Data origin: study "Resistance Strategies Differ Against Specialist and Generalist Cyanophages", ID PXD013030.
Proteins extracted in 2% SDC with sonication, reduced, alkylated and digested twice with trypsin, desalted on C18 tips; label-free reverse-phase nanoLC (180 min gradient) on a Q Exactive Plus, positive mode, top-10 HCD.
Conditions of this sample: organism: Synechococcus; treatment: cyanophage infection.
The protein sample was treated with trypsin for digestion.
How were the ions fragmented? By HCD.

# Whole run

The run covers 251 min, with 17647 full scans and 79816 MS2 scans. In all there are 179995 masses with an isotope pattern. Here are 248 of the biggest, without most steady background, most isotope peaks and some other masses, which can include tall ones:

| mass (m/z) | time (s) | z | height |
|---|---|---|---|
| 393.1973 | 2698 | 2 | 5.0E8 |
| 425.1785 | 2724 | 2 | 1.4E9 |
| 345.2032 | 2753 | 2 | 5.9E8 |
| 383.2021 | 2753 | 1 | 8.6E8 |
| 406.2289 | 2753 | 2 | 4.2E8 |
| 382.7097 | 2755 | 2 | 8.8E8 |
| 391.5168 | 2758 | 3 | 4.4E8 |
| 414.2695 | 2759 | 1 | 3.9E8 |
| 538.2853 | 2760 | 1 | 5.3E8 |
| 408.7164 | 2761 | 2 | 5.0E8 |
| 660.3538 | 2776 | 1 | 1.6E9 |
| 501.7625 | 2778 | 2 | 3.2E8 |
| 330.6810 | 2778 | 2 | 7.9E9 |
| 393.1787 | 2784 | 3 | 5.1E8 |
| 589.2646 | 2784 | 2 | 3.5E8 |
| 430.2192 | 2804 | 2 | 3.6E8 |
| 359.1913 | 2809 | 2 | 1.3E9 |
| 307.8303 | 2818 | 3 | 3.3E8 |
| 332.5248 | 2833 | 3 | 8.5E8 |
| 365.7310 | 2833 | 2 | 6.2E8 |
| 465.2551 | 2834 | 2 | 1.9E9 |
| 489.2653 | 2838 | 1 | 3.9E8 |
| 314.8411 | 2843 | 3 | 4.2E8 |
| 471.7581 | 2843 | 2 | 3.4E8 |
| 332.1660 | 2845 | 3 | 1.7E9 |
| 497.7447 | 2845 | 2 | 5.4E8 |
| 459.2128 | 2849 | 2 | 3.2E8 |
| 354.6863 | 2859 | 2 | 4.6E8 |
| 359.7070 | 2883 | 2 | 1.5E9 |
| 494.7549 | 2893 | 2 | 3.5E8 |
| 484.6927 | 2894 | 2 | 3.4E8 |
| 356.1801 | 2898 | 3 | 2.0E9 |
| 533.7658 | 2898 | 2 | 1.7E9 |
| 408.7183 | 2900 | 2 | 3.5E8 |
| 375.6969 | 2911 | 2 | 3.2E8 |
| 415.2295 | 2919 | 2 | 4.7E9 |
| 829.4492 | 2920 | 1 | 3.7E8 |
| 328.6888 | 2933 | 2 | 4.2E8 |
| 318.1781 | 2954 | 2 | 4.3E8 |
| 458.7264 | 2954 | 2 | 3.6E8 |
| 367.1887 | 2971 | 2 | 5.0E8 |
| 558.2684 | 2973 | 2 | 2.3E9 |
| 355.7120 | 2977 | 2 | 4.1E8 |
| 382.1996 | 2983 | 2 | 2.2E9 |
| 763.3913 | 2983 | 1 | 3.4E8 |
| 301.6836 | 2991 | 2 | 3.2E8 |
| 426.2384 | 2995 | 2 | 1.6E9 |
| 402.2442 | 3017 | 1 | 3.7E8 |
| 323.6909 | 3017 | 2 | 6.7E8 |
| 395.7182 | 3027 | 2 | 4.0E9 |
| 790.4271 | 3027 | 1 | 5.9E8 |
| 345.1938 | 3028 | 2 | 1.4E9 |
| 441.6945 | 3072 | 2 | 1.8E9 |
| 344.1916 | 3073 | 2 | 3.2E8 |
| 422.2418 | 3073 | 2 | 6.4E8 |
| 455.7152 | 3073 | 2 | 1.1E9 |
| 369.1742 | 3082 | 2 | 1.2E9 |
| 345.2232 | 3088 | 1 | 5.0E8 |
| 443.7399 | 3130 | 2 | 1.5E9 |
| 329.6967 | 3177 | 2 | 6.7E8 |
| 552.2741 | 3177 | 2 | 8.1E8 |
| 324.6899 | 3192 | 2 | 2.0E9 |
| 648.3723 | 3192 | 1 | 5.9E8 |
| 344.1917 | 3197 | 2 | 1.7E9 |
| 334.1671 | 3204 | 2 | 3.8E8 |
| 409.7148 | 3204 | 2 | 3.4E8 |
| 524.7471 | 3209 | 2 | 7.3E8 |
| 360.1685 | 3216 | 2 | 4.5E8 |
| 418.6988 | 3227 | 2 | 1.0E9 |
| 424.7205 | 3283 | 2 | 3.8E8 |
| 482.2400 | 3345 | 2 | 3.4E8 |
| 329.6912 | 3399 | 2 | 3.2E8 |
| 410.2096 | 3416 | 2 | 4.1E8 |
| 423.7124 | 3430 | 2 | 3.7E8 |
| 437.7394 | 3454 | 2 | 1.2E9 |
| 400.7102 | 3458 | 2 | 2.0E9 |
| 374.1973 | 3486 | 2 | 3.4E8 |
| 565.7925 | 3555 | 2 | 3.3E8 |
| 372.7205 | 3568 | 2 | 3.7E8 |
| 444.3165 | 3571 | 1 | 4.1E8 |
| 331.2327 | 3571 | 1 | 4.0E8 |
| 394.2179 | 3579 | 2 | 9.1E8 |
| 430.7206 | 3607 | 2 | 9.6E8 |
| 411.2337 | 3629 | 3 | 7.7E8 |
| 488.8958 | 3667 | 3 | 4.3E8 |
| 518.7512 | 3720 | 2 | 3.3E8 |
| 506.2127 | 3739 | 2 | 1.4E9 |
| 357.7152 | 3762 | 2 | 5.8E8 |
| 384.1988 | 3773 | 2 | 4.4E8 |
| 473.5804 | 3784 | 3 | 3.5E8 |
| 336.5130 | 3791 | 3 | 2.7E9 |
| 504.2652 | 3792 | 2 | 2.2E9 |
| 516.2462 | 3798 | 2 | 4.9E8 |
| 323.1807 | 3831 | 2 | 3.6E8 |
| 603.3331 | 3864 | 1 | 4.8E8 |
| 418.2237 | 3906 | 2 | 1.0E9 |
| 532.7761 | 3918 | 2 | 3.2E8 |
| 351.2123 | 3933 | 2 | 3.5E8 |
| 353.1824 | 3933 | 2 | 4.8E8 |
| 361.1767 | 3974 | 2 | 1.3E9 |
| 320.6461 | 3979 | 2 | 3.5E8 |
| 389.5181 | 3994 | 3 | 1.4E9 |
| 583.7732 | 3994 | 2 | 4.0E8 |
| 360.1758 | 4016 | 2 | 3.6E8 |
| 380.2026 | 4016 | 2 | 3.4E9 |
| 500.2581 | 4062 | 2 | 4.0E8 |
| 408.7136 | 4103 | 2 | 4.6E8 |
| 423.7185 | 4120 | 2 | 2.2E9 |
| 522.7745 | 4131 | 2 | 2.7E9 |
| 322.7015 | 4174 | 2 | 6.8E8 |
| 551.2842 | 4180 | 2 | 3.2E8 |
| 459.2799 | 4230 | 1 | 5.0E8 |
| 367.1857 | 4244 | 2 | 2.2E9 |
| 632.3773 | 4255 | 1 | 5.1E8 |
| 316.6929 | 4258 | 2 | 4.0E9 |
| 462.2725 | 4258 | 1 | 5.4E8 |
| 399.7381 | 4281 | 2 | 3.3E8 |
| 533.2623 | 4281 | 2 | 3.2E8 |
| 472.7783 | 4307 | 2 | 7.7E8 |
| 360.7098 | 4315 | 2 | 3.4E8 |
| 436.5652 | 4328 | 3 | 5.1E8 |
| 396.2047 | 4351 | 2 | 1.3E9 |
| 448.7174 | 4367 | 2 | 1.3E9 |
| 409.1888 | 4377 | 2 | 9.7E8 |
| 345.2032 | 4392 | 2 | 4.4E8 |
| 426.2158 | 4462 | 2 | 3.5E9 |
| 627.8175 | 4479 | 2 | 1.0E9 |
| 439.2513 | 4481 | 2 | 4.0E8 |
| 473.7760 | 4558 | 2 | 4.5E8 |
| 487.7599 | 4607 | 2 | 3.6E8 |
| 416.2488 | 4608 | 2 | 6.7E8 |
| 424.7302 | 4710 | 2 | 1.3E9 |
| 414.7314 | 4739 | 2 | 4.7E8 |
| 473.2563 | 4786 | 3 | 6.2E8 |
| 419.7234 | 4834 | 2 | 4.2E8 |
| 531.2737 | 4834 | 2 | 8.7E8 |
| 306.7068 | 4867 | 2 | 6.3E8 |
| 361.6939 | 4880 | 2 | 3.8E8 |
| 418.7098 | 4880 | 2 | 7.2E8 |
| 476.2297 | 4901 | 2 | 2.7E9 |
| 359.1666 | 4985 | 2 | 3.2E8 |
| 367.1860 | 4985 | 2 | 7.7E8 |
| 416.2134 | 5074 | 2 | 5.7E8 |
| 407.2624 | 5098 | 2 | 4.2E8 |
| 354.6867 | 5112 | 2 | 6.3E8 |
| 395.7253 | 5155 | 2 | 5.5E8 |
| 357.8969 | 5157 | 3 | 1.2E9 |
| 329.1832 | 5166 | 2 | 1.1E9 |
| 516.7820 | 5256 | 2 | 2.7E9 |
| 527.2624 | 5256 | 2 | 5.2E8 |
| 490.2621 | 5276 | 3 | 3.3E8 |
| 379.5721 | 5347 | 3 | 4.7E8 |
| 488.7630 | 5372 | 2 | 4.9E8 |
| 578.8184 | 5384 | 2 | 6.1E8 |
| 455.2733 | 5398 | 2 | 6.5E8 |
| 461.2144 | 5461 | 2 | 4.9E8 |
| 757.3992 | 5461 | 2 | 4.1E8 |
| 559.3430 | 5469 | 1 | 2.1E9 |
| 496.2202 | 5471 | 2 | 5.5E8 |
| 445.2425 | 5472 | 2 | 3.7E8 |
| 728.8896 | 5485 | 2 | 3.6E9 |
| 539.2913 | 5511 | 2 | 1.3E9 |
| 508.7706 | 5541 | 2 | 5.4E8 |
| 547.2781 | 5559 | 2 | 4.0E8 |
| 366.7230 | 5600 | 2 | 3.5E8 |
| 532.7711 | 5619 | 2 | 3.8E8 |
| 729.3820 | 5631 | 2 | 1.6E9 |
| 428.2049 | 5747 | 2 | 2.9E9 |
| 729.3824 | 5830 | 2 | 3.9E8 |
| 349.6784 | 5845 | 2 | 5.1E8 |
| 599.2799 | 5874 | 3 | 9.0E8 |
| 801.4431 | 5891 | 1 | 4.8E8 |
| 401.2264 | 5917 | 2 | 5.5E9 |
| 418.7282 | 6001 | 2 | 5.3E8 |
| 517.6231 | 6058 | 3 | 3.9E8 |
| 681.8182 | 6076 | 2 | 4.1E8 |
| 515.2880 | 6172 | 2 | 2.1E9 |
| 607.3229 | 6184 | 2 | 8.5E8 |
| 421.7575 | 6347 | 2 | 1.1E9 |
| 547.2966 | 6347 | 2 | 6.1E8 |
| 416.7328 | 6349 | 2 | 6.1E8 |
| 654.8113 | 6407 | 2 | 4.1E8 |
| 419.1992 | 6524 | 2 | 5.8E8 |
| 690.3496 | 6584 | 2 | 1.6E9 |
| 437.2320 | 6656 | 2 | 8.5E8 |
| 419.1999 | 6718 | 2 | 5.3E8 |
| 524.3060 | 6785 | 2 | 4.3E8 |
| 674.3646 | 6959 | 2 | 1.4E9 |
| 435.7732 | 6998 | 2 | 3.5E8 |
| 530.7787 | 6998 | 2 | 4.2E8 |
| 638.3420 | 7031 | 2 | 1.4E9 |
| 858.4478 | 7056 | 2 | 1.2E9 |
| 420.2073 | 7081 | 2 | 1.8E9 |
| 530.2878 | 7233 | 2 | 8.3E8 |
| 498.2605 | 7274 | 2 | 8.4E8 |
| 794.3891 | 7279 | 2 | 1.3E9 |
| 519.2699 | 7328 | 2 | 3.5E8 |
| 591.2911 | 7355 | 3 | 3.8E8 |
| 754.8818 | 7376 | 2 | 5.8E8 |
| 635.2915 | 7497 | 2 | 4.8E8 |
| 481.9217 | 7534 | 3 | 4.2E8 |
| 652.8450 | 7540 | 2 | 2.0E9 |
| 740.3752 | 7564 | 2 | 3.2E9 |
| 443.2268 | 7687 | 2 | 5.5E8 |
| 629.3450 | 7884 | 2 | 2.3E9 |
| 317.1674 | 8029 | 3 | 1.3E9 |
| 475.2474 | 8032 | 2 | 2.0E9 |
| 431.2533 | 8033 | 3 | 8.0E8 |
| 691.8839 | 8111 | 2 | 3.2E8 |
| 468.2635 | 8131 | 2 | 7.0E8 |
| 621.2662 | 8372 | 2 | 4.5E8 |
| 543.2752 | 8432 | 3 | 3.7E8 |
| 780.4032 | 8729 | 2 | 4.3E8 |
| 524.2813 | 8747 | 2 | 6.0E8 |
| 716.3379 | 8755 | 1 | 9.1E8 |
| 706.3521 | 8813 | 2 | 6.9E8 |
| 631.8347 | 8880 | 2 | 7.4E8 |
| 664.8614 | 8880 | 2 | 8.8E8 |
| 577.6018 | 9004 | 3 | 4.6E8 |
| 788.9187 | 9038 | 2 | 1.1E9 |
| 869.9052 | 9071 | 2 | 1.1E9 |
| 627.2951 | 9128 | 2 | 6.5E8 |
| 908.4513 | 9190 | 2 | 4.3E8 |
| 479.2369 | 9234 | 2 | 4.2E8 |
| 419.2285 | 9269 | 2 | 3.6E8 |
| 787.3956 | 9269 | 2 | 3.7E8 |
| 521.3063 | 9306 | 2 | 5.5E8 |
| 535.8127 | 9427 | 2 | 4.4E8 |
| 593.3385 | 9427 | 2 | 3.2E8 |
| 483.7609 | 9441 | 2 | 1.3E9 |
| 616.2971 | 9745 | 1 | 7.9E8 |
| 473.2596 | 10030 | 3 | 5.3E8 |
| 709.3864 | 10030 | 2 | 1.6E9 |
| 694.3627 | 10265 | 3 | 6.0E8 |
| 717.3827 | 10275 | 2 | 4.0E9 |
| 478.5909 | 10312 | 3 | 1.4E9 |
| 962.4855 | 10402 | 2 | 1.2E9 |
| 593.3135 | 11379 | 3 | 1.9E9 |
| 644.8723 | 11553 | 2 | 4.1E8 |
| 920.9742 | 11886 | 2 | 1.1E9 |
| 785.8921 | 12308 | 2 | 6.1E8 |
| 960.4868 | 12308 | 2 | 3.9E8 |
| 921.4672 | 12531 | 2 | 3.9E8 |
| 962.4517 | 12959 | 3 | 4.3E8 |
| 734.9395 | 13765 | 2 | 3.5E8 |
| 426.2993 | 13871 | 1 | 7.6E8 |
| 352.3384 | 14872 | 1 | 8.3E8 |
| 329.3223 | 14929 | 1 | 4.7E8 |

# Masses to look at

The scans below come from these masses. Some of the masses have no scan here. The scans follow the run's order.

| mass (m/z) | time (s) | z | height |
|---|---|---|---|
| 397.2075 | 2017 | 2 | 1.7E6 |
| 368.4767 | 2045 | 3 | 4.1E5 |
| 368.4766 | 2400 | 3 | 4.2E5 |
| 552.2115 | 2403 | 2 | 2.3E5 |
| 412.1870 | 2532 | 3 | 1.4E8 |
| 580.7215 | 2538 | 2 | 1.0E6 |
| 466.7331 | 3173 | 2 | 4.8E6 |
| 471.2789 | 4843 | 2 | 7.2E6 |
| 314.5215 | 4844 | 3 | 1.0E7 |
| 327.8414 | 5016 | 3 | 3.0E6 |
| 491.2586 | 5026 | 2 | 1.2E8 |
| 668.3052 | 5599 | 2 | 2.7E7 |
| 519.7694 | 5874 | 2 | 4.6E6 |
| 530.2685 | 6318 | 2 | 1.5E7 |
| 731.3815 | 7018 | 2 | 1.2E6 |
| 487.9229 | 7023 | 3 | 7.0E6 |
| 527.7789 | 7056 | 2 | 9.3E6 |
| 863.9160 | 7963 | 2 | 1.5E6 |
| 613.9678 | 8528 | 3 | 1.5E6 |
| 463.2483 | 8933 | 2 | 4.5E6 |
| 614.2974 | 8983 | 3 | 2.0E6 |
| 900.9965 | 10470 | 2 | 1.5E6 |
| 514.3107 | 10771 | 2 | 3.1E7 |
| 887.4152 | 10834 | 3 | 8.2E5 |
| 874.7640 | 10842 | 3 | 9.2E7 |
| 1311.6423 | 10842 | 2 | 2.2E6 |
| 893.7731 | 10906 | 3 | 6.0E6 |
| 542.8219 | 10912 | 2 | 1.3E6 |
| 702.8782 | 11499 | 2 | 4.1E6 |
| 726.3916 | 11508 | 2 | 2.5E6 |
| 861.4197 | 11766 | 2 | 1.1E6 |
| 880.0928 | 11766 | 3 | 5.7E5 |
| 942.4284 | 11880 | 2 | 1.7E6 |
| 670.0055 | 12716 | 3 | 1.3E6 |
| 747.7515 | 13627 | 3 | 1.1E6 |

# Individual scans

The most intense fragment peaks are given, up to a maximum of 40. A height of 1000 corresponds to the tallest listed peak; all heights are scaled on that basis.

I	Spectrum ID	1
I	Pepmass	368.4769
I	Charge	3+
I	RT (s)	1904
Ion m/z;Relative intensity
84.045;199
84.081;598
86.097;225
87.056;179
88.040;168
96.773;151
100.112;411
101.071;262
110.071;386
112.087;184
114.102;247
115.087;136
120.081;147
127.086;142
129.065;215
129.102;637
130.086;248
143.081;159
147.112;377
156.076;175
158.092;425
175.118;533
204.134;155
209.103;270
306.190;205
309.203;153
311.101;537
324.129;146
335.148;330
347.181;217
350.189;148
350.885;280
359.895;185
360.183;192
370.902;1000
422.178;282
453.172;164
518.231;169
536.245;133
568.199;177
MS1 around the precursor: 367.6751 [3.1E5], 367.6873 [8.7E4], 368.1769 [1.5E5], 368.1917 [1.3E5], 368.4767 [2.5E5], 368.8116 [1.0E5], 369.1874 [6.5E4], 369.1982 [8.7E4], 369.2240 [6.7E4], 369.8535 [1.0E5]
Annotated peaks:
ion	m/z
imm. E-H2O	84.045
imm. N	87.056
imm. D	88.040
imm. H	110.071
imm. R-NH3	112.087
y1-NH3	158.092
y1	175.118
b2	209.103
b3	324.129
y2	335.148
y3	422.178
b4	453.172
b5	568.199
ID: AHDEDNSC[+57.0215]R
Assignment confidence: secure

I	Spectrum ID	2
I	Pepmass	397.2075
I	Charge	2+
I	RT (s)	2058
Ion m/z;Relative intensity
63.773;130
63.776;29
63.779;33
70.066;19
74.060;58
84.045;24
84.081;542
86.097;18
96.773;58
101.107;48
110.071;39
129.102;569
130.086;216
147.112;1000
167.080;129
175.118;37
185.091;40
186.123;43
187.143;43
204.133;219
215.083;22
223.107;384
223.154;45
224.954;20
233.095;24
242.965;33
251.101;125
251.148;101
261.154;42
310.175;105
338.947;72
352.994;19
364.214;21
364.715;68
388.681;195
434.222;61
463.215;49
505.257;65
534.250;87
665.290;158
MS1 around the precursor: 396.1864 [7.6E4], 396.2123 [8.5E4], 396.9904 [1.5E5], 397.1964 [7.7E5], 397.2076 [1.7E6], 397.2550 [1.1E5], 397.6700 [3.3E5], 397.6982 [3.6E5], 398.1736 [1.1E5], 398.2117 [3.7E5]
Annotated peaks: -
ID: no peptide assigned

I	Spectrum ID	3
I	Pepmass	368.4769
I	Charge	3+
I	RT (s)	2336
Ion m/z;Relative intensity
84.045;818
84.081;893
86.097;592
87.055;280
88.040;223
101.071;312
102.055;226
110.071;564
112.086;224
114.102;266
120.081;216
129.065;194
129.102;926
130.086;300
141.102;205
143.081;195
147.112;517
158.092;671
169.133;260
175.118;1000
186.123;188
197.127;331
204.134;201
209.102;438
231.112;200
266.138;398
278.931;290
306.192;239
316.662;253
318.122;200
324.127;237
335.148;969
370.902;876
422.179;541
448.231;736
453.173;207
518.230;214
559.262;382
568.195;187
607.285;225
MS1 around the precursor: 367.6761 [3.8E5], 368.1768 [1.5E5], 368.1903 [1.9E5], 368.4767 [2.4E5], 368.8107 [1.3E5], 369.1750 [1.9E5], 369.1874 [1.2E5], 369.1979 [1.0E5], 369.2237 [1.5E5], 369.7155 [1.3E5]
The same precursor as scan 1, but 7 min later. Recurring here: that scan's b2, b3, b4, b5, y1, y2 and y3.
Annotated peaks:
ion	m/z
imm. E-H2O	84.045
imm. N	87.055
imm. D	88.040
imm. E	102.055
imm. H	110.071
imm. R-NH3	112.086
y1-NH3	158.092
y1	175.118
b2	209.102
y2-NH3	318.122
b3	324.127
y2	335.148
y3	422.179
b4	453.173
b5	568.195
ID: AHDEDNSC[+57.0215]R
Assignment confidence: secure

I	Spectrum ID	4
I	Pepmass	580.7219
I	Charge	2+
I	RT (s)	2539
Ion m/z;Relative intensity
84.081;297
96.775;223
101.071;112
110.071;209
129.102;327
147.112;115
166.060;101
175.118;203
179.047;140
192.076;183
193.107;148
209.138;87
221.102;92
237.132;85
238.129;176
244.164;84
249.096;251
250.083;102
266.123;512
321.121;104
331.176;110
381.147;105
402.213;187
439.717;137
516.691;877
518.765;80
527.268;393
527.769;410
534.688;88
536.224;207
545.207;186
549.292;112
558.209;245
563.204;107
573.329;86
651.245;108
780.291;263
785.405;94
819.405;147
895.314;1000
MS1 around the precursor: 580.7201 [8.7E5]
Annotated peaks:
ion	m/z
a1	101.071
imm. H	110.071
y1	175.118
a2	238.129
b2	266.123
b3	381.147
y8^2	516.691
y4	536.224
y5	651.245
y6	780.291
y7	895.314
ID: [+57.0215]-AHDEDNSC[+57.0215]R
Assignment confidence: outside chance
Other candidates: AH[+57.0215]DEDNSC[+57.0215]R (outside chance)

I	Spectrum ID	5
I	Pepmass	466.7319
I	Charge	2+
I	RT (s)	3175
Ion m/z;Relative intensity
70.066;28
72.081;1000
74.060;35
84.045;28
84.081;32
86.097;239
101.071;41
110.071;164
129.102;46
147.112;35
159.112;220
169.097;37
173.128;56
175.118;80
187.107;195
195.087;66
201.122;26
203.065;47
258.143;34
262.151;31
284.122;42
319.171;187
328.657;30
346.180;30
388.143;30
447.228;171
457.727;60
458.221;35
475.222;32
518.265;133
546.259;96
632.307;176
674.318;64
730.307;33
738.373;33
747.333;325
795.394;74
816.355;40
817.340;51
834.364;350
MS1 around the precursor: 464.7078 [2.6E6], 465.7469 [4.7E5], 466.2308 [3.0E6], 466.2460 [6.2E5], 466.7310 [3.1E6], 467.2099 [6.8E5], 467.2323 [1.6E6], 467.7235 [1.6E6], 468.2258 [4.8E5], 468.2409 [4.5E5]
Annotated peaks:
ion	m/z
imm. V	72.081
imm. T	74.060
imm. E-H2O	84.045
imm. H	110.071
y1	175.118
b2	195.087
internal GTV	258.143
y5^2	319.171
prec-H2O^2	457.727
prec-NH3^2	458.221
y6	738.373
y7	795.394
ID: HGTVEAYR
Assignment confidence: favoured
Other candidates: SGLQAEGNR as its M+1 isotope (outside chance)

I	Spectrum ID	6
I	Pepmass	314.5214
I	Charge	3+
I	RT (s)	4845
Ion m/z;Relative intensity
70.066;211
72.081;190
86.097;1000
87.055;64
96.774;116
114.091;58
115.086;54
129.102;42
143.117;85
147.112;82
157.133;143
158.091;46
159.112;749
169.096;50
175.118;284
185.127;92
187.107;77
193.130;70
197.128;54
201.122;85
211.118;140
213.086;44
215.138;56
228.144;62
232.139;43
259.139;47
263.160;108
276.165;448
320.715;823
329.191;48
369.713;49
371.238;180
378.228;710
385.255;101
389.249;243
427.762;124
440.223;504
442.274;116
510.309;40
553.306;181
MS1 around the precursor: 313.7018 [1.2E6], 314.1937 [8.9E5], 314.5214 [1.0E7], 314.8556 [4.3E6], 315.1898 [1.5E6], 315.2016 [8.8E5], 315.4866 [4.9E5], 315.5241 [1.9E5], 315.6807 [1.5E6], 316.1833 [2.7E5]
Annotated peaks:
ion	m/z
imm. P	70.066
imm. V	72.081
imm. L/I	86.097
y1-NH3	158.091
a2	159.112
b2-H2O	169.096
y1	175.118
b2	187.107
internal PV	197.128
y5^2	320.715
y6-NH3^2	369.713
y3	371.238
y6^2	378.228
y7^2	427.762
y4-NH3	510.309
b5-H2O	553.306
ID: SVDLRPVR
Assignment confidence: probable

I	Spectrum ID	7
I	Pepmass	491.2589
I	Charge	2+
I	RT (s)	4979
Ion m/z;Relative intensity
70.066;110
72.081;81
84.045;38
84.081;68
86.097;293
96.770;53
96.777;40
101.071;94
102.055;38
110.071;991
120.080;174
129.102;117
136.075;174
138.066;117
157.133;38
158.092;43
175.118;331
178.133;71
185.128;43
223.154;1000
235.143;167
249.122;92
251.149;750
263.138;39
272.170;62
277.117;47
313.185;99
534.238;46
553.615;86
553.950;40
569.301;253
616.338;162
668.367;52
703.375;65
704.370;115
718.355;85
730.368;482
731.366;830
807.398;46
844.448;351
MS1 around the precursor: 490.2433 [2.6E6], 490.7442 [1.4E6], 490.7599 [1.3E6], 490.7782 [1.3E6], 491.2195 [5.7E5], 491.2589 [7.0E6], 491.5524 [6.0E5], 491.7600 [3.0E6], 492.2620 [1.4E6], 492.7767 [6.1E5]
Annotated peaks:
ion	m/z
imm. V	72.081
imm. L/I	86.097
imm. H	110.071
y1-NH3	158.092
y1	175.118
a2	223.154
b2	251.149
y5	616.338
y6	731.366
b7	807.398
y7	844.448
ID: HIDNVLDR
Assignment confidence: secure

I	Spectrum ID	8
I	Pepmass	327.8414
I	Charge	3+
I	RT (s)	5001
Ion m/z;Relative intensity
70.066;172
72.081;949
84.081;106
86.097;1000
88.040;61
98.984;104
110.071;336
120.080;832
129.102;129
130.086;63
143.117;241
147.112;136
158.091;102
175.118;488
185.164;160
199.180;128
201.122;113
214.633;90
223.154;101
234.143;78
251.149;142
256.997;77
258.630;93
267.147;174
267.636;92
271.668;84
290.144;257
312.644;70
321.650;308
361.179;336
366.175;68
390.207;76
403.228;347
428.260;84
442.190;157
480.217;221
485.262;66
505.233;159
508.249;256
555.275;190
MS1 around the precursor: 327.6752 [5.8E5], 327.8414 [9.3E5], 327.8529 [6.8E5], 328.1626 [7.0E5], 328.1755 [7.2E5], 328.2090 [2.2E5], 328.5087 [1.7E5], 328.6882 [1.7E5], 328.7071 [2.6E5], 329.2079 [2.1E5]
Annotated peaks:
ion	m/z
imm. V	72.081
imm. L/I	86.097
imm. D	88.040
imm. H	110.071
y1-NH3	158.091
y1	175.118
a2	223.154
b2	251.149
y2	290.144
b3	366.175
y3	403.228
b4	480.217
ID: HIDNVLDR
Assignment confidence: secure

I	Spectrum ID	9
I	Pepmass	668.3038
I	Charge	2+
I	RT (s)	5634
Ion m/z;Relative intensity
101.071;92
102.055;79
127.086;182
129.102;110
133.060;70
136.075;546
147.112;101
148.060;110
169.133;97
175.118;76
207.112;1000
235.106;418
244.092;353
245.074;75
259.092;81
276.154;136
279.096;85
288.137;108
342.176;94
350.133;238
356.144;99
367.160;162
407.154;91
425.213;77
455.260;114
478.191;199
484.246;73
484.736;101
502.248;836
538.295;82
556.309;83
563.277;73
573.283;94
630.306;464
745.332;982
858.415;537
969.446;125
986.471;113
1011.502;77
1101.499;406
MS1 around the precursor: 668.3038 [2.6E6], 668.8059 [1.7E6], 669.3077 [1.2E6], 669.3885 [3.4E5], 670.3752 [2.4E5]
Annotated peaks: -
ID: no peptide assigned

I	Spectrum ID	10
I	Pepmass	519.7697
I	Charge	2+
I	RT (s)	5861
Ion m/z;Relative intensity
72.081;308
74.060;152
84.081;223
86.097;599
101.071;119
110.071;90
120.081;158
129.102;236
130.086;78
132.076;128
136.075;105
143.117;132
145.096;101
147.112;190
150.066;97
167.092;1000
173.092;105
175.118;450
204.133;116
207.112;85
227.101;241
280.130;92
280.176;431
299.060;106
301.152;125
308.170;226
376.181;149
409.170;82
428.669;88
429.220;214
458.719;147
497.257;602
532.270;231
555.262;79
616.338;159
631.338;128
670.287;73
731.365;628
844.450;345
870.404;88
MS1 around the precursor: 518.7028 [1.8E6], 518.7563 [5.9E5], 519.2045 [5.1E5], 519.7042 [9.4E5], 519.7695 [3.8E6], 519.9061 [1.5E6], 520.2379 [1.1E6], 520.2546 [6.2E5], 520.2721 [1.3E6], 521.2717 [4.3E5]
Compared with scan 7, the neutral mass is about 57.02 Da heavier. Shared peaks include scan 7's y1, y5, y6 and y7. Moved by the same mass: that scan's b2 to 308.170.
Annotated peaks:
ion	m/z
imm. V	72.081
imm. L/I	86.097
imm. H	110.071
a1	167.092
y1	175.118
a2	280.176
b2	308.170
y5	616.338
y6	731.365
y7	844.450
ID: H[+57.0215]IDNVLDR
Assignment confidence: uncertain
Other candidates: [+57.0215]-HIDNVLDR (outside chance)

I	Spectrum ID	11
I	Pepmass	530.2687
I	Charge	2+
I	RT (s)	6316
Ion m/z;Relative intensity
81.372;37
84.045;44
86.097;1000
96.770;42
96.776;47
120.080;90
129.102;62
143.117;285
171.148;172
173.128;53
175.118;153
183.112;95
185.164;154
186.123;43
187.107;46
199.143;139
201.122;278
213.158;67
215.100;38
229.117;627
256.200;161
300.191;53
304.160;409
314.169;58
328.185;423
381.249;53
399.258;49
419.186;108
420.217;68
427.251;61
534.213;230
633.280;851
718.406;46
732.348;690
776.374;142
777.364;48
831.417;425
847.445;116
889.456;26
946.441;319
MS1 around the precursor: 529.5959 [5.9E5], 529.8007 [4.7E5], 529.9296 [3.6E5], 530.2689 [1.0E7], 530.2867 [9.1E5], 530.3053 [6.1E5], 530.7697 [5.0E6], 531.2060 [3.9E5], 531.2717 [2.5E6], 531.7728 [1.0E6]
Annotated peaks:
ion	m/z
imm. E-H2O	84.045
imm. L/I	86.097
internal VV-CO	171.148
y1	175.118
internal DV-CO	187.107
internal VV	199.143
a2	201.122
internal DV	215.100
b2	229.117
a3	300.191
y2	304.160
internal DVV	314.169
b3	328.185
a4	399.258
y3	419.186
b4	427.251
y4	534.213
y5	633.280
y6	732.348
y7	831.417
y8	946.441
ID: IDVVVDDER
Assignment confidence: secure

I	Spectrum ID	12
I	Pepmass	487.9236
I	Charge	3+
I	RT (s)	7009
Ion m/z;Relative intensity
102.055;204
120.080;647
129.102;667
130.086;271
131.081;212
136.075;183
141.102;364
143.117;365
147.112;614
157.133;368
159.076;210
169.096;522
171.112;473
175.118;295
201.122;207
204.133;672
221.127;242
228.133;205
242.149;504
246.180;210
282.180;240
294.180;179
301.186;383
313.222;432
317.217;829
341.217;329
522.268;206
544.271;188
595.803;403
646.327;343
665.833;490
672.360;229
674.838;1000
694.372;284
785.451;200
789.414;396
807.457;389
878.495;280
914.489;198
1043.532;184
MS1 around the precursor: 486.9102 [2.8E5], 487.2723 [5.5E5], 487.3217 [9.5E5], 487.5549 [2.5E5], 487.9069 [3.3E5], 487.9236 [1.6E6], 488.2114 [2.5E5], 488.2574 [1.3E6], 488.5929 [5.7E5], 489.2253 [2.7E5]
Annotated peaks:
ion	m/z
imm. E	102.055
imm. F	120.080
y1-H2O	129.102
y1-NH3	130.086
internal GT-CO	131.081
a2	143.117
y1	147.112
internal GT	159.076
b2	171.112
y2	204.133
y3	301.186
y9^2	522.268
y5	544.271
y10^2	595.803
y11^2	646.327
y12-H2O^2	665.833
y6	672.360
y12^2	674.838
y7	785.451
y8	914.489
y9	1043.532
ID: LGTFEELKENPGK
Assignment confidence: secure

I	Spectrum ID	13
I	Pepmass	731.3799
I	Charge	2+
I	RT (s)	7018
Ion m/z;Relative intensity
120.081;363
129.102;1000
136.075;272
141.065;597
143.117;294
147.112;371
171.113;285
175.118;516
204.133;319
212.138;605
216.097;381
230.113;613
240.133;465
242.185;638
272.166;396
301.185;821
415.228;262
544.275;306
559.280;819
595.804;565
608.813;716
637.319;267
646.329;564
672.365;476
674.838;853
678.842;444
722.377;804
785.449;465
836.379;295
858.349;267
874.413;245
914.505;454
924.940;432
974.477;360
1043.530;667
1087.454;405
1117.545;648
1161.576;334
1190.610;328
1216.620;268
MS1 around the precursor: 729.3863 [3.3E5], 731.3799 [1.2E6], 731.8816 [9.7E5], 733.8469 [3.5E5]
The same neutral mass as scan 12, in a different charge state and at about the same time. The peaks in common include that scan's y3, y5, y6, y7, y9, y10^2, y11^2 and y12^2.
Annotated peaks:
ion	m/z
imm. F	120.081
y1-H2O	129.102
a2	143.117
y1	147.112
b2	171.113
y2	204.133
internal LK	242.185
y3	301.185
y4	415.228
y5	544.275
y10^2	595.804
y11-H2O^2	637.319
y11^2	646.329
y6	672.365
y12^2	674.838
prec-H2O^2	722.377
y7	785.449
y9	1043.530
b10	1161.576
y10	1190.610
ID: LGTFEELKENPGK
Assignment confidence: secure

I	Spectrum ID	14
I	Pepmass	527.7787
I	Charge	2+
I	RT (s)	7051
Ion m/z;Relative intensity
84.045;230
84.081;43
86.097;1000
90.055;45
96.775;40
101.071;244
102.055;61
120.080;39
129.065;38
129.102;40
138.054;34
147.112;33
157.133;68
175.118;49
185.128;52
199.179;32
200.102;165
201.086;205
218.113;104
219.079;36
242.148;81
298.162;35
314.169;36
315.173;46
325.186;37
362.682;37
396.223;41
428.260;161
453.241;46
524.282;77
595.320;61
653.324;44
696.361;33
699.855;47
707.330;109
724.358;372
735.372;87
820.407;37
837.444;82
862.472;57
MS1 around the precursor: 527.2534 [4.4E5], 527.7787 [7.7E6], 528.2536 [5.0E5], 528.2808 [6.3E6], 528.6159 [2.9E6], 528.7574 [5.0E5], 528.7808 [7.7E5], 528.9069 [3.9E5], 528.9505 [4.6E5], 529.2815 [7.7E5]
Annotated peaks:
ion	m/z
imm. E-H2O	84.045
imm. L/I	86.097
y1	90.055
imm. Q	101.071
imm. E	102.055
y2-H2O	200.102
y2-NH3	201.086
y2	218.113
internal IQ	242.148
y3-NH3	314.169
internal PLN	325.186
b4	396.223
internal PLNQ	453.241
b5	524.282
b6	595.320
internal PLNQAE	653.324
a7	696.361
b7-NH3	707.330
b7	724.358
b8	837.444
ID: APLNQAEIQA
Assignment confidence: secure

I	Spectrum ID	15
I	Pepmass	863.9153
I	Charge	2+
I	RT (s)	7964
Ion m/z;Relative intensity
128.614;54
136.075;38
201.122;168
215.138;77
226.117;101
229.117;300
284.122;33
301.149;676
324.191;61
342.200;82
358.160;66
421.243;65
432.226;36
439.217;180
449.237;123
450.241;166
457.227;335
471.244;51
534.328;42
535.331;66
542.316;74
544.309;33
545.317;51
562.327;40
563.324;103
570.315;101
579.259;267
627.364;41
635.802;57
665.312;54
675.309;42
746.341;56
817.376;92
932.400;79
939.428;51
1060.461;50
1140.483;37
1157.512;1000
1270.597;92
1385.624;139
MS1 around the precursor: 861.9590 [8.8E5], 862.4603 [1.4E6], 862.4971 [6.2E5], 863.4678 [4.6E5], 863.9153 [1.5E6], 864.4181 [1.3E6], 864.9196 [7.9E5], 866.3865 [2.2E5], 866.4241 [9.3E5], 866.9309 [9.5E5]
Annotated peaks:
ion	m/z
a2	201.122
internal PQ	226.117
b2	229.117
b3-H2O	324.191
b3	342.200
b4-H2O	439.217
b4	457.227
a5	542.316
b5	570.315
y11^2	579.259
y12^2	635.802
y6	675.309
y7	746.341
y8	817.376
y9	932.400
y10	1060.461
y11-NH3	1140.483
y11	1157.512
y12	1270.597
y13	1385.624
ID: EVIDLPQDAANRGEAE
Assignment confidence: secure

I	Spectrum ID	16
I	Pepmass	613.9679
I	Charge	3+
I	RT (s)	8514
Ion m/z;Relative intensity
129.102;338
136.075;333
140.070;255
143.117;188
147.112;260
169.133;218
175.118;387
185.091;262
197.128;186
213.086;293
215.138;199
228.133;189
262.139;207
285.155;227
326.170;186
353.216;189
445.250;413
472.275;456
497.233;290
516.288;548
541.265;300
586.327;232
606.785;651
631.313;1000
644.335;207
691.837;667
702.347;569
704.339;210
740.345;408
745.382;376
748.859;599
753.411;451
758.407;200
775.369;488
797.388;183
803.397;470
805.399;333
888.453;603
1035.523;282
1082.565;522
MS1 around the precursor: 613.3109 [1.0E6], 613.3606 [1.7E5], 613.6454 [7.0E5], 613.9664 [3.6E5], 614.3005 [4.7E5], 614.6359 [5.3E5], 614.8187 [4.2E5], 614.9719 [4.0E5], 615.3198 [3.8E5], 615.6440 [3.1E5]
Annotated peaks:
ion	m/z
y1-H2O	129.102
y1	147.112
b2-H2O	213.086
y2	262.139
internal LNG	285.155
b3-H2O	326.170
y4	472.275
b5-H2O	497.233
y10^2	541.265
y11^2	606.785
y13^2	691.837
y14-NH3^2	740.345
y14^2	748.859
y7	758.407
y15^2	805.399
ID: ETLNGLMADHTGQPLDK
Assignment confidence: secure
Apparently also in the isolation window: GDSYRPVIFTADAAQAR, 3+, precursor 613.31. Ions: y1 175.118, y4 445.250, y5 516.288, y6 631.313, y7 702.347, b7 775.369, y8 803.397, b8 888.453, b9 1035.523

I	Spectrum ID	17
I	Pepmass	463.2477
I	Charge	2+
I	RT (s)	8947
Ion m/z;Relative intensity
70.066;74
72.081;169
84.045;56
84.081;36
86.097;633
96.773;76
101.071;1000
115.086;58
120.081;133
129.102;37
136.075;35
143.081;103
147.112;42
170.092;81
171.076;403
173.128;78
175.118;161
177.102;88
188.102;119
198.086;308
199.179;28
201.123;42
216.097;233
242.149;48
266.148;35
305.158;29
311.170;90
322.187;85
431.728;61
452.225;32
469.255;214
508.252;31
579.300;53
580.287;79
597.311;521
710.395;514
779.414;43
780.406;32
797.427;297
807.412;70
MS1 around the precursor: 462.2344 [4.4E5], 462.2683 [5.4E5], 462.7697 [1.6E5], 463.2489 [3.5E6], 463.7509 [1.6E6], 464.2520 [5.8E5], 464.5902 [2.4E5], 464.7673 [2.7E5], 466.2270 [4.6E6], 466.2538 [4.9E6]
Annotated peaks:
ion	m/z
imm. Q-NH3	84.045
imm. L/I	86.097
a1	101.071
imm. F	120.081
internal SI-CO	173.128
y1	175.118
a2	188.102
b2-H2O	198.086
internal SI	201.123
b2	216.097
internal IQ	242.149
y2-NH3	305.158
b3-H2O	311.170
y2	322.187
y3-NH3	452.225
y3	469.255
y4-H2O	579.300
y4-NH3	580.287
y4	597.311
y5	710.395
y6-H2O	779.414
y6-NH3	780.406
y6	797.427
ID: [+57.0215]-ASIQFFR
Assignment confidence: probable

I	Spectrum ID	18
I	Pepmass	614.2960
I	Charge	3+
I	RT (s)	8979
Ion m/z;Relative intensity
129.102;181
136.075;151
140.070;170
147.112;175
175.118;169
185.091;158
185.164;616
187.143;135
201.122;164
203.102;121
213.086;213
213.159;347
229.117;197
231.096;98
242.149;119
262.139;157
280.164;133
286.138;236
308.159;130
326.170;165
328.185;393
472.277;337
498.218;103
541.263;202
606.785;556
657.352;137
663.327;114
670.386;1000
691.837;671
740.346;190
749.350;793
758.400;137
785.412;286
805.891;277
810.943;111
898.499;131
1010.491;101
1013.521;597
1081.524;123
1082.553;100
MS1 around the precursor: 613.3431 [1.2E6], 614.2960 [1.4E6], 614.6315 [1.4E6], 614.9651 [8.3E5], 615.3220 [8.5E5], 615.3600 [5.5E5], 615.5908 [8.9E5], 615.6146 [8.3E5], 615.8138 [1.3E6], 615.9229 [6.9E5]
Relative to scan 16, this peptide measures about 0.98 Da heavier. Shared peaks include that scan's y1, y2, y4, y7, y10^2, y11^2 and y13^2. Shifted by that mass, divided by the ion's charge: scan 16's y14^2 to 749.350, y15^2 to 805.891.
Annotated peaks:
ion	m/z
y1-H2O	129.102
y1	147.112
internal LN[+0.9840]-CO	201.122
a2	203.102
b2-H2O	213.086
internal LN[+0.9840]	229.117
b2	231.096
y2	262.139
internal LN[+0.9840]G	286.138
b3-H2O	326.170
y4	472.277
b5-H2O	498.218
y10^2	541.263
y11^2	606.785
y6	657.352
y12^2	663.327
y13^2	691.837
y14-H2O^2	740.346
y14^2	749.350
y7	758.400
y15^2	805.891
y9	1010.491
y10	1081.524
ID: ETLN[+0.9840]GLMADHTGQPLDK
Assignment confidence: secure

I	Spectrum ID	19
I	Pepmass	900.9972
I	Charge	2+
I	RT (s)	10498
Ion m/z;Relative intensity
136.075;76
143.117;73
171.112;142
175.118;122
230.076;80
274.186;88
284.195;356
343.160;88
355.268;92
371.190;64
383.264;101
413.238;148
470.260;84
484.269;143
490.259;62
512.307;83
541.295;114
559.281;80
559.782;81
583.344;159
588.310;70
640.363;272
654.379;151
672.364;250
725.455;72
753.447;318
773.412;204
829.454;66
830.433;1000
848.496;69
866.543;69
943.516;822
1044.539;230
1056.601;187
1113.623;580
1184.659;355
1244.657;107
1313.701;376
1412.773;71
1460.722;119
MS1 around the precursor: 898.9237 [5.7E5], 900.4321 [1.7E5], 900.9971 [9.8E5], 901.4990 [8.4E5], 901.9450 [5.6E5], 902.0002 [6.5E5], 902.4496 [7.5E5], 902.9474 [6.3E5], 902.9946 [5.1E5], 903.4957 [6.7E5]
Annotated peaks: -
ID: unknown
Seems to contain ions of: NDISESISQQIDAQVR, 2+, precursor 901.95. Ions: y1 175.118, b2 230.076, y2 274.186, b3 343.160, y5 588.310, y7 829.454, y9 1044.539, y11 1244.657

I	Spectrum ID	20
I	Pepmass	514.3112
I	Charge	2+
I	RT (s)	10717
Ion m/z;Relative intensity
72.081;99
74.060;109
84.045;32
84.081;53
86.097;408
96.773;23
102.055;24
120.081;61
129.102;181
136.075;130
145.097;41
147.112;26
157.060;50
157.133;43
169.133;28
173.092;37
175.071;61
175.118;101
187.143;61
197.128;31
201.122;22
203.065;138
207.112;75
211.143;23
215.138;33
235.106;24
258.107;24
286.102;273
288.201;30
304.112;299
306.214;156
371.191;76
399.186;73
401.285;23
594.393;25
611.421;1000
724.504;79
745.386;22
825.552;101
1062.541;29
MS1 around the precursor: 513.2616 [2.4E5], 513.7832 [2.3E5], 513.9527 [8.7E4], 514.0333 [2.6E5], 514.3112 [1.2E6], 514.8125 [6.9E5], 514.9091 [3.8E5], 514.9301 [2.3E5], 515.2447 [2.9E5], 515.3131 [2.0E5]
Annotated peaks:
ion	m/z
imm. T	74.060
imm. L/I	86.097
a2	175.071
y1	175.118
internal TL-CO	187.143
internal TL-H2O	197.128
b2	203.065
internal LP	211.143
internal TL	215.138
b3-H2O	286.102
y2	288.201
b3	304.112
y5^2	306.214
b4-H2O	399.186
y3	401.285
y5-NH3	594.393
y5	611.421
y6	724.504
y7	825.552
ID: SDTLPLLLR
Assignment confidence: secure

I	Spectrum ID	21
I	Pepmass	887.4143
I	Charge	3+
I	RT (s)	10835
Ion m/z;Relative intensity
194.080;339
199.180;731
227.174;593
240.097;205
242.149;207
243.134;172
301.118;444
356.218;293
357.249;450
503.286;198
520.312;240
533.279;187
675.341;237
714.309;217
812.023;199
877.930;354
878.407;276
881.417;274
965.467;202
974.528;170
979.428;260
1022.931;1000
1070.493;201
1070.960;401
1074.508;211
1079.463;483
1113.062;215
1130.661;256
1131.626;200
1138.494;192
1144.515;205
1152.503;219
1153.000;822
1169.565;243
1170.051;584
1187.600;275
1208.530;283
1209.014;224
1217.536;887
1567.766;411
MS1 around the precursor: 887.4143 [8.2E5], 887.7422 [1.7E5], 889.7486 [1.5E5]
Annotated peaks:
ion	m/z
a2	199.180
b2	227.174
internal LE	243.134
b3	356.218
y3	357.249
b4	503.286
y4	520.312
y22^3	812.023
y16^2	878.407
prec-H2O^3	881.417
y18^2	979.428
y19^2	1022.931
y20-H2O^2	1070.493
b20^2	1070.960
y20^2	1079.463
y21-NH3^2	1144.515
b21^2	1152.503
y21^2	1153.000
y22-H2O^2	1208.530
y22-NH3^2	1209.014
y22^2	1217.536
ID: LLEFLSSDQAQGGYAAANHEYPLK and a potassium ion in place of a proton (+37.956 Da), position not fixed by the fragments
Assignment confidence: uncertain

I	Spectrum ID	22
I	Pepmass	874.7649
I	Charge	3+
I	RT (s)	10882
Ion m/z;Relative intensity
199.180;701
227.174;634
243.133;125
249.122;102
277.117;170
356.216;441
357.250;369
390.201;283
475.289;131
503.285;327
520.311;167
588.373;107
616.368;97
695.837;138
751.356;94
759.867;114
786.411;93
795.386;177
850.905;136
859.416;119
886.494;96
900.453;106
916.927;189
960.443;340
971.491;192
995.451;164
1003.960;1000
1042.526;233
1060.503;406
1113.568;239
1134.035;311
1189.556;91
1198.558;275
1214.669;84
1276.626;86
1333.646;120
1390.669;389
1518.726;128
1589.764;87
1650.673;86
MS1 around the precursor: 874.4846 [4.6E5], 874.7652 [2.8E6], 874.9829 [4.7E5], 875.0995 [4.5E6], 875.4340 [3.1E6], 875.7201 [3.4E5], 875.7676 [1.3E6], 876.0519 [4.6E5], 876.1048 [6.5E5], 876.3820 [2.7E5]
Annotated peaks:
ion	m/z
a2	199.180
b2	227.174
internal LE	243.133
internal EF-CO	249.122
internal EF	277.117
b3	356.216
y3	357.250
internal LEF	390.201
a4	475.289
b4	503.285
y4	520.311
a5	588.373
b5	616.368
y13^2	695.837
y14-NH3^2	751.356
y14^2	759.867
y6	786.411
y15^2	795.386
y16-NH3^2	850.905
y16^2	859.416
y7	900.453
y17^2	916.927
y18^2	960.443
y8	971.491
y19-NH3^2	995.451
y19^2	1003.960
y9	1042.526
y20^2	1060.503
y10	1113.568
y21^2	1134.035
y22-H2O^2	1189.556
y22^2	1198.558
y11	1276.626
y12	1333.646
y13	1390.669
y14	1518.726
y15	1589.764
ID: LLEFLSSDQAQGGYAAANHEYPLK
Assignment confidence: secure

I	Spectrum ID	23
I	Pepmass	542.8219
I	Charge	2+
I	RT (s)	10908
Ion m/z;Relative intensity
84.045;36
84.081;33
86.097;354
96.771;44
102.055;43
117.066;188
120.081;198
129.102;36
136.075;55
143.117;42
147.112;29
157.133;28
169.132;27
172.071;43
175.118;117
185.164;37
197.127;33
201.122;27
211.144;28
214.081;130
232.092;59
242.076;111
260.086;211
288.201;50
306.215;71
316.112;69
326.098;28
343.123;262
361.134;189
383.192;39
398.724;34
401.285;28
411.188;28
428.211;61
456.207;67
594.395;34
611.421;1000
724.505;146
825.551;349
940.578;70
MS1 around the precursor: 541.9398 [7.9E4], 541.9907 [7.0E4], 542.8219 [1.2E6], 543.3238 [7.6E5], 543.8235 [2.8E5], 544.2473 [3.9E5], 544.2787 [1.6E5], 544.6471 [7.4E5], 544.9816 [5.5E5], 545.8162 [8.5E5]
Relative to scan 20, the neutral mass is about 57.02 Da heavier. Shared peaks include scan 20's y1, y2, y3, y5, y5^2, y6 and y7. Shifted by that mass: that scan's b2 to 260.086, b3 to 361.134.
Annotated peaks:
ion	m/z
imm. L/I	86.097
a1	117.066
y1	175.118
internal LP	211.144
a2	232.092
b2-H2O	242.076
b2	260.086
y2	288.201
y5^2	306.215
b3-H2O	343.123
b3	361.134
y3	401.285
b4-H2O	456.207
y5-NH3	594.395
y5	611.421
y6	724.505
y7	825.551
y8	940.578
ID: [+57.0215]-SDTLPLLLR
Assignment confidence: probable

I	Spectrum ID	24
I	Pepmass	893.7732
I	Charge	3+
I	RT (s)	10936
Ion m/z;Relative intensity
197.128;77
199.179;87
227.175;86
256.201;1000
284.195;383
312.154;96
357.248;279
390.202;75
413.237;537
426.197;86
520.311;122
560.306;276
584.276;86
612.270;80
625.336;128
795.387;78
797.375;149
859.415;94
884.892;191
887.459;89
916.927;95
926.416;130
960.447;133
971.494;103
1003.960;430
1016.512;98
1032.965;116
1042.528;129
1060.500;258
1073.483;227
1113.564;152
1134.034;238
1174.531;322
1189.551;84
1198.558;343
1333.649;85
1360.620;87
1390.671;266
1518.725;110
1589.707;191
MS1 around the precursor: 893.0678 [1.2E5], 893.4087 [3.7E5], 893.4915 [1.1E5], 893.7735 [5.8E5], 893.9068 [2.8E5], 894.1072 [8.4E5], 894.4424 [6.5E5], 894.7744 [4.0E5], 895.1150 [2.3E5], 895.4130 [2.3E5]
Against scan 22, this peptide measures about 57.02 Da heavier. The peaks in common include that scan's y15^2, y16^2, y17^2, y18^2, y19^2, y20^2, y21^2 and y22^2. Moved by the same mass: that scan's b2 to 284.195, b3 to 413.237, b4 to 560.306.
Annotated peaks:
ion	m/z
a2	256.201
b2	284.195
y3	357.248
internal LEF	390.202
b3	413.237
y4	520.311
b4	560.306
y15^2	795.387
y16^2	859.415
y17^2	916.927
y18^2	960.447
y8	971.494
y19^2	1003.960
y9	1042.528
y20^2	1060.500
y10	1113.564
y21^2	1134.034
y22-H2O^2	1189.551
y22^2	1198.558
y12	1333.649
y13	1390.671
y14	1518.725
ID: [+57.0215]-LLEFLSSDQAQGGYAAANHEYPLK
Assignment confidence: favoured

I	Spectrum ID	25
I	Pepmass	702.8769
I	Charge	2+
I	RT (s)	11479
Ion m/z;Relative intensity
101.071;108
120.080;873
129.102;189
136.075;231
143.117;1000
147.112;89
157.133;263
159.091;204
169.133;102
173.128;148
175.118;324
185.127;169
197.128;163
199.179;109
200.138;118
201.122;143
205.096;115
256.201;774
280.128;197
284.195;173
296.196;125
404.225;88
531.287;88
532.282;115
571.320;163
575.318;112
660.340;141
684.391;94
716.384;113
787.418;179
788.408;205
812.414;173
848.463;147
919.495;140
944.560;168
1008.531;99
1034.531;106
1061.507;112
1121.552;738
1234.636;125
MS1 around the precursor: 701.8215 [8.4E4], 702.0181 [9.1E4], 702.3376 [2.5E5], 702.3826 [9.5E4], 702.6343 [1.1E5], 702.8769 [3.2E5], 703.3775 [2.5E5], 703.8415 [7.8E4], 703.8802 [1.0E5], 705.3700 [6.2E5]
Annotated peaks:
ion	m/z
imm. F	120.080
a1	143.117
internal LS-CO	173.128
y1	175.118
internal LS	201.122
internal FG	205.096
a2	256.201
b2	284.195
y4	531.287
y7	848.463
y8	919.495
y9	1034.531
y10	1121.552
y11	1234.636
ID: [+57.0215]-ILSDAFGLINER
Assignment confidence: favoured

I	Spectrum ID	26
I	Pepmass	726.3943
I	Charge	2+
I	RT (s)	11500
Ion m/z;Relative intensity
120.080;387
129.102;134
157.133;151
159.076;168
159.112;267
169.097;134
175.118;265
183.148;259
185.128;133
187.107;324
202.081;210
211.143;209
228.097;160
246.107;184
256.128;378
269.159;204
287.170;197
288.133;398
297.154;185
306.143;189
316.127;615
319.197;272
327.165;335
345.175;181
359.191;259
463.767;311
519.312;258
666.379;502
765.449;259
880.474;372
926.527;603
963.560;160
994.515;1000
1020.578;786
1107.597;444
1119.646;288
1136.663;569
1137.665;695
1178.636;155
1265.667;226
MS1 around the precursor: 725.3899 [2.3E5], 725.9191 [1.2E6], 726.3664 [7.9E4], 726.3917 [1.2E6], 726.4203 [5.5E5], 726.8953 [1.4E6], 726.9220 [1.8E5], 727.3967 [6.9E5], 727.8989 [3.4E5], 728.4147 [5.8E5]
Annotated peaks:
ion	m/z
imm. F	120.080
y1-H2O	129.102
internal AL-CO	157.133
internal SA	159.076
a2	159.112
b2-H2O	169.097
internal AL	185.128
b2	187.107
internal SSA-H2O	228.097
internal SSA	246.107
b3-H2O	256.128
y3	319.197
b4-H2O	327.165
b4	345.175
internal SSAL	359.191
y5	519.312
y6	666.379
y7	765.449
y8	880.474
y9	994.515
y10	1107.597
y11	1178.636
y12	1265.667
ID: VSSALNDVFSLTAK
Assignment confidence: probable

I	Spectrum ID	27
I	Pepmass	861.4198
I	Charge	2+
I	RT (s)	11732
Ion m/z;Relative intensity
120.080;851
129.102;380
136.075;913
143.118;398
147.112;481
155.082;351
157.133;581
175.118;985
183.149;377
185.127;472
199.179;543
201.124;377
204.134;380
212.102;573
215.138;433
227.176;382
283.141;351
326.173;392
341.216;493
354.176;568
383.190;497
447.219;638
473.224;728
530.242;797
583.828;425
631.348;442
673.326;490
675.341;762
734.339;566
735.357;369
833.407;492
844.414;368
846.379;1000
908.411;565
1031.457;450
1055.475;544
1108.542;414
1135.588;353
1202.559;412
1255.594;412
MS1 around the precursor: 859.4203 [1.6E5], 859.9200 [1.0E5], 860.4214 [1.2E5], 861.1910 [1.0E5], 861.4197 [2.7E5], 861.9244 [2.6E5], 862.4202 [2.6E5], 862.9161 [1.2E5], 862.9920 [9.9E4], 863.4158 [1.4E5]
Annotated peaks:
ion	m/z
imm. F	120.080
y1-H2O	129.102
y1	147.112
y2	204.134
b2	212.102
b3	283.141
b4	354.176
y5	447.219
y7-H2O	675.341
y11	1108.542
y12	1255.594
ID: NPAALM[+15.9949]AASWFVAGDGK
Assignment confidence: secure

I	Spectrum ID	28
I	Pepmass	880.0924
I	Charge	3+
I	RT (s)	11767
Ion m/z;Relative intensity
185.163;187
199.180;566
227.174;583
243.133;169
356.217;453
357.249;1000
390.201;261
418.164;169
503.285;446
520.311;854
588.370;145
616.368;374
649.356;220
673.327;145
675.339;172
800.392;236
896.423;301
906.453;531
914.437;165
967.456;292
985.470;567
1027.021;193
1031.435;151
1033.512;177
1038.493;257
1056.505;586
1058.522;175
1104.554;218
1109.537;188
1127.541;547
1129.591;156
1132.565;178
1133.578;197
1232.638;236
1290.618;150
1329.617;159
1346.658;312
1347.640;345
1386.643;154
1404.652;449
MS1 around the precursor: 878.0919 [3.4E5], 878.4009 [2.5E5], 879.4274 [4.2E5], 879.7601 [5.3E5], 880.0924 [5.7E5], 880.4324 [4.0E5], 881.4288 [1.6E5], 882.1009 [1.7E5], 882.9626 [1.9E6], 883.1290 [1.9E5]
Against scan 22, the neutral mass is about 15.98 Da heavier. The peaks in common include scan 22's b2, b3, b4, b5, y3 and y4. Shifted by that mass: that scan's y9 to 1058.522.
Annotated peaks:
ion	m/z
a2	199.180
b2	227.174
internal LE	243.133
b3	356.217
y3	357.249
internal LEF	390.201
b4	503.285
y4	520.311
a5	588.370
b5	616.368
y5	649.356
b9	1033.512
y9	1058.522
b10	1104.554
b13-NH3	1329.617
b13	1346.658
ID: LLEFLSSDQAQGGYAAANH[+15.9949]EYPLK
Assignment confidence: favoured

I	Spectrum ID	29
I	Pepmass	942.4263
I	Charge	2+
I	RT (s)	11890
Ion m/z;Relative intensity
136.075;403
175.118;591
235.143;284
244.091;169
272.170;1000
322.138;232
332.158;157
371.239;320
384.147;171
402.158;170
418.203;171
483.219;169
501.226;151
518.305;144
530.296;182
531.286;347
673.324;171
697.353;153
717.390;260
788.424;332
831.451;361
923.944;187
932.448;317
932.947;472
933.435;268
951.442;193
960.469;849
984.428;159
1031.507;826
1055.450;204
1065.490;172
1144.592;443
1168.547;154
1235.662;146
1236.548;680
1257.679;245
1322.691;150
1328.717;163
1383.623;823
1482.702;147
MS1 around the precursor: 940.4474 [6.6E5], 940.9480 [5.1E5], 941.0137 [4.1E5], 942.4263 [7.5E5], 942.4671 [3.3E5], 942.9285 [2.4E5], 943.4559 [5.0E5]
Annotated peaks:
ion	m/z
y1	175.118
internal AGD	244.091
y2	272.170
y3	371.239
b5-H2O	384.147
b5	402.158
b6-H2O	483.219
b6	501.226
y4	518.305
y7	951.442
y8	1065.490
y10	1236.548
y11	1383.623
y12	1482.702
ID: ASAGDVFGNNSC[+57.0215]WFVPR
Assignment confidence: secure

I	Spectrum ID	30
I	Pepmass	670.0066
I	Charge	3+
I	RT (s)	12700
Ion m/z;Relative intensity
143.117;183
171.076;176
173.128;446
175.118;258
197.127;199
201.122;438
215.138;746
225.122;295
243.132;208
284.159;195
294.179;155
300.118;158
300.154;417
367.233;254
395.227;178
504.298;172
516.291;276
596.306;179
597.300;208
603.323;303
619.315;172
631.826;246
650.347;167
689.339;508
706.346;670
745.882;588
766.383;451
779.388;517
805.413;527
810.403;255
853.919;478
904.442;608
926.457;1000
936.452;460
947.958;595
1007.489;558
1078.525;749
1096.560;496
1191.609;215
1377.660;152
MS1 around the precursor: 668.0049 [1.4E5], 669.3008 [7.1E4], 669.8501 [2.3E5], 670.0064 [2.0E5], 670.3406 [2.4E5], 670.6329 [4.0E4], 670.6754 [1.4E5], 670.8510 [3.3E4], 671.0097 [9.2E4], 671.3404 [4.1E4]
Annotated peaks:
ion	m/z
a2	173.128
y1	175.118
b2	201.122
internal EI-CO	215.138
internal EI-H2O	225.122
internal EI	243.132
b3-H2O	284.159
internal IDA	300.154
y11^2	596.306
y5	619.315
y12^2	631.826
y13^2	689.339
y6	706.346
y14^2	745.882
y7	805.413
y15^2	810.403
y16^2	853.919
y17^2	904.442
y8	936.452
y18^2	947.958
y9	1007.489
y10	1078.525
y11	1191.609
ID: ISTSEIDALAAMVSDSNKR
Assignment confidence: secure

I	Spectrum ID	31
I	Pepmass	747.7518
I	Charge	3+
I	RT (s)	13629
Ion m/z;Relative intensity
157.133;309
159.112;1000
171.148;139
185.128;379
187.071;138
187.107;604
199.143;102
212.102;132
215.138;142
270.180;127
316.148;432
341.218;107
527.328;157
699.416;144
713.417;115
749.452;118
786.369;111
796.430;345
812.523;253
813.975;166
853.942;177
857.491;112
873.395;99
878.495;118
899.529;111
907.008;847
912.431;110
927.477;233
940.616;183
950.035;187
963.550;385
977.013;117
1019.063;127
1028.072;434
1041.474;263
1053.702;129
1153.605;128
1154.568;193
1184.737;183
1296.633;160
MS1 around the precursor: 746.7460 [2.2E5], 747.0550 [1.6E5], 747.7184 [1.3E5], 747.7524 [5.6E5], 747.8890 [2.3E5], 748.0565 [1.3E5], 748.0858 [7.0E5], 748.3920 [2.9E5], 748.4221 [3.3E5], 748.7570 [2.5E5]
Annotated peaks:
ion	m/z
internal AL-CO	157.133
a2	159.112
internal AL	185.128
internal GE	187.071
b2	187.107
internal LT	215.138
b3	316.148
y14^2	749.452
y8	812.523
y15^2	813.975
y16^2	878.495
y17^2	907.008
y9	940.616
y18^2	963.550
y19-H2O^2	1019.063
y19^2	1028.072
y10	1053.702
y11	1184.737
ID: SVELGEEEALMIKPLGLLTAK
Assignment confidence: probable

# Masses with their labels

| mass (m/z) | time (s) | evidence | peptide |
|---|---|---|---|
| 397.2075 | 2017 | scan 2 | unlabelled |
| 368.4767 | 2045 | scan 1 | AHDEDNSC[+57.0215]R |
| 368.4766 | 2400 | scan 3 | AHDEDNSC[+57.0215]R |
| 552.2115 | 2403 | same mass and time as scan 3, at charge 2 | AHDEDNSC[+57.0215]R |
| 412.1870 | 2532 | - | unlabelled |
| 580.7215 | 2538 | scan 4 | [+57.0215]-AHDEDNSC[+57.0215]R (only a guess) |
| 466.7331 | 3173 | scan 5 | HGTVEAYR (uncertain) |
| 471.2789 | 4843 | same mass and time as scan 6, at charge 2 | SVDLRPVR |
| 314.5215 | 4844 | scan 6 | SVDLRPVR |
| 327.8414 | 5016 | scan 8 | HIDNVLDR |
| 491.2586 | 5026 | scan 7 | HIDNVLDR |
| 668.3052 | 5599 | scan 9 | unlabelled |
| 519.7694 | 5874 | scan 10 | H[+57.0215]IDNVLDR (site uncertain) |
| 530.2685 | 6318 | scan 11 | IDVVVDDER |
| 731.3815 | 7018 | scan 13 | LGTFEELKENPGK |
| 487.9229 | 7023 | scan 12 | LGTFEELKENPGK |
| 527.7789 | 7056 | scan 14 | APLNQAEIQA |
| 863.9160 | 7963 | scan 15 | EVIDLPQDAANRGEAE |
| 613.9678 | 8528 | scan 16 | ETLNGLMADHTGQPLDK |
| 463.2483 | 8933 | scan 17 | [+57.0215]-ASIQFFR |
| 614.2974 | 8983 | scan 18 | ETLN[+0.9840]GLMADHTGQPLDK |
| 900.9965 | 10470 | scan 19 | unlabelled |
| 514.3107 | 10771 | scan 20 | SDTLPLLLR |
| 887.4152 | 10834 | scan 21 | LLEFLSSDQAQGGYAAANHEYPLK with a potassium ion in place of a proton (+37.956 Da); the site is not settled (only a guess) |
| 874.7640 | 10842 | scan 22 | LLEFLSSDQAQGGYAAANHEYPLK |
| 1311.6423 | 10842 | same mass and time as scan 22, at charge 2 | LLEFLSSDQAQGGYAAANHEYPLK |
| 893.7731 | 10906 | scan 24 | [+57.0215]-LLEFLSSDQAQGGYAAANHEYPLK (uncertain) |
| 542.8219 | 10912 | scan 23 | [+57.0215]-SDTLPLLLR |
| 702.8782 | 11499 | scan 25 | [+57.0215]-ILSDAFGLINER (uncertain) |
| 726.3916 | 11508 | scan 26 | VSSALNDVFSLTAK |
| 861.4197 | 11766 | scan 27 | NPAALM[+15.9949]AASWFVAGDGK |
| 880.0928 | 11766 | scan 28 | LLEFLSSDQAQGGYAAANH[+15.9949]EYPLK (uncertain) |
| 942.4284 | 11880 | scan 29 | ASAGDVFGNNSC[+57.0215]WFVPR |
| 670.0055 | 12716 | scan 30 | ISTSEIDALAAMVSDSNKR |
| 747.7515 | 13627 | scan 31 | SVELGEEEALMIKPLGLLTAK |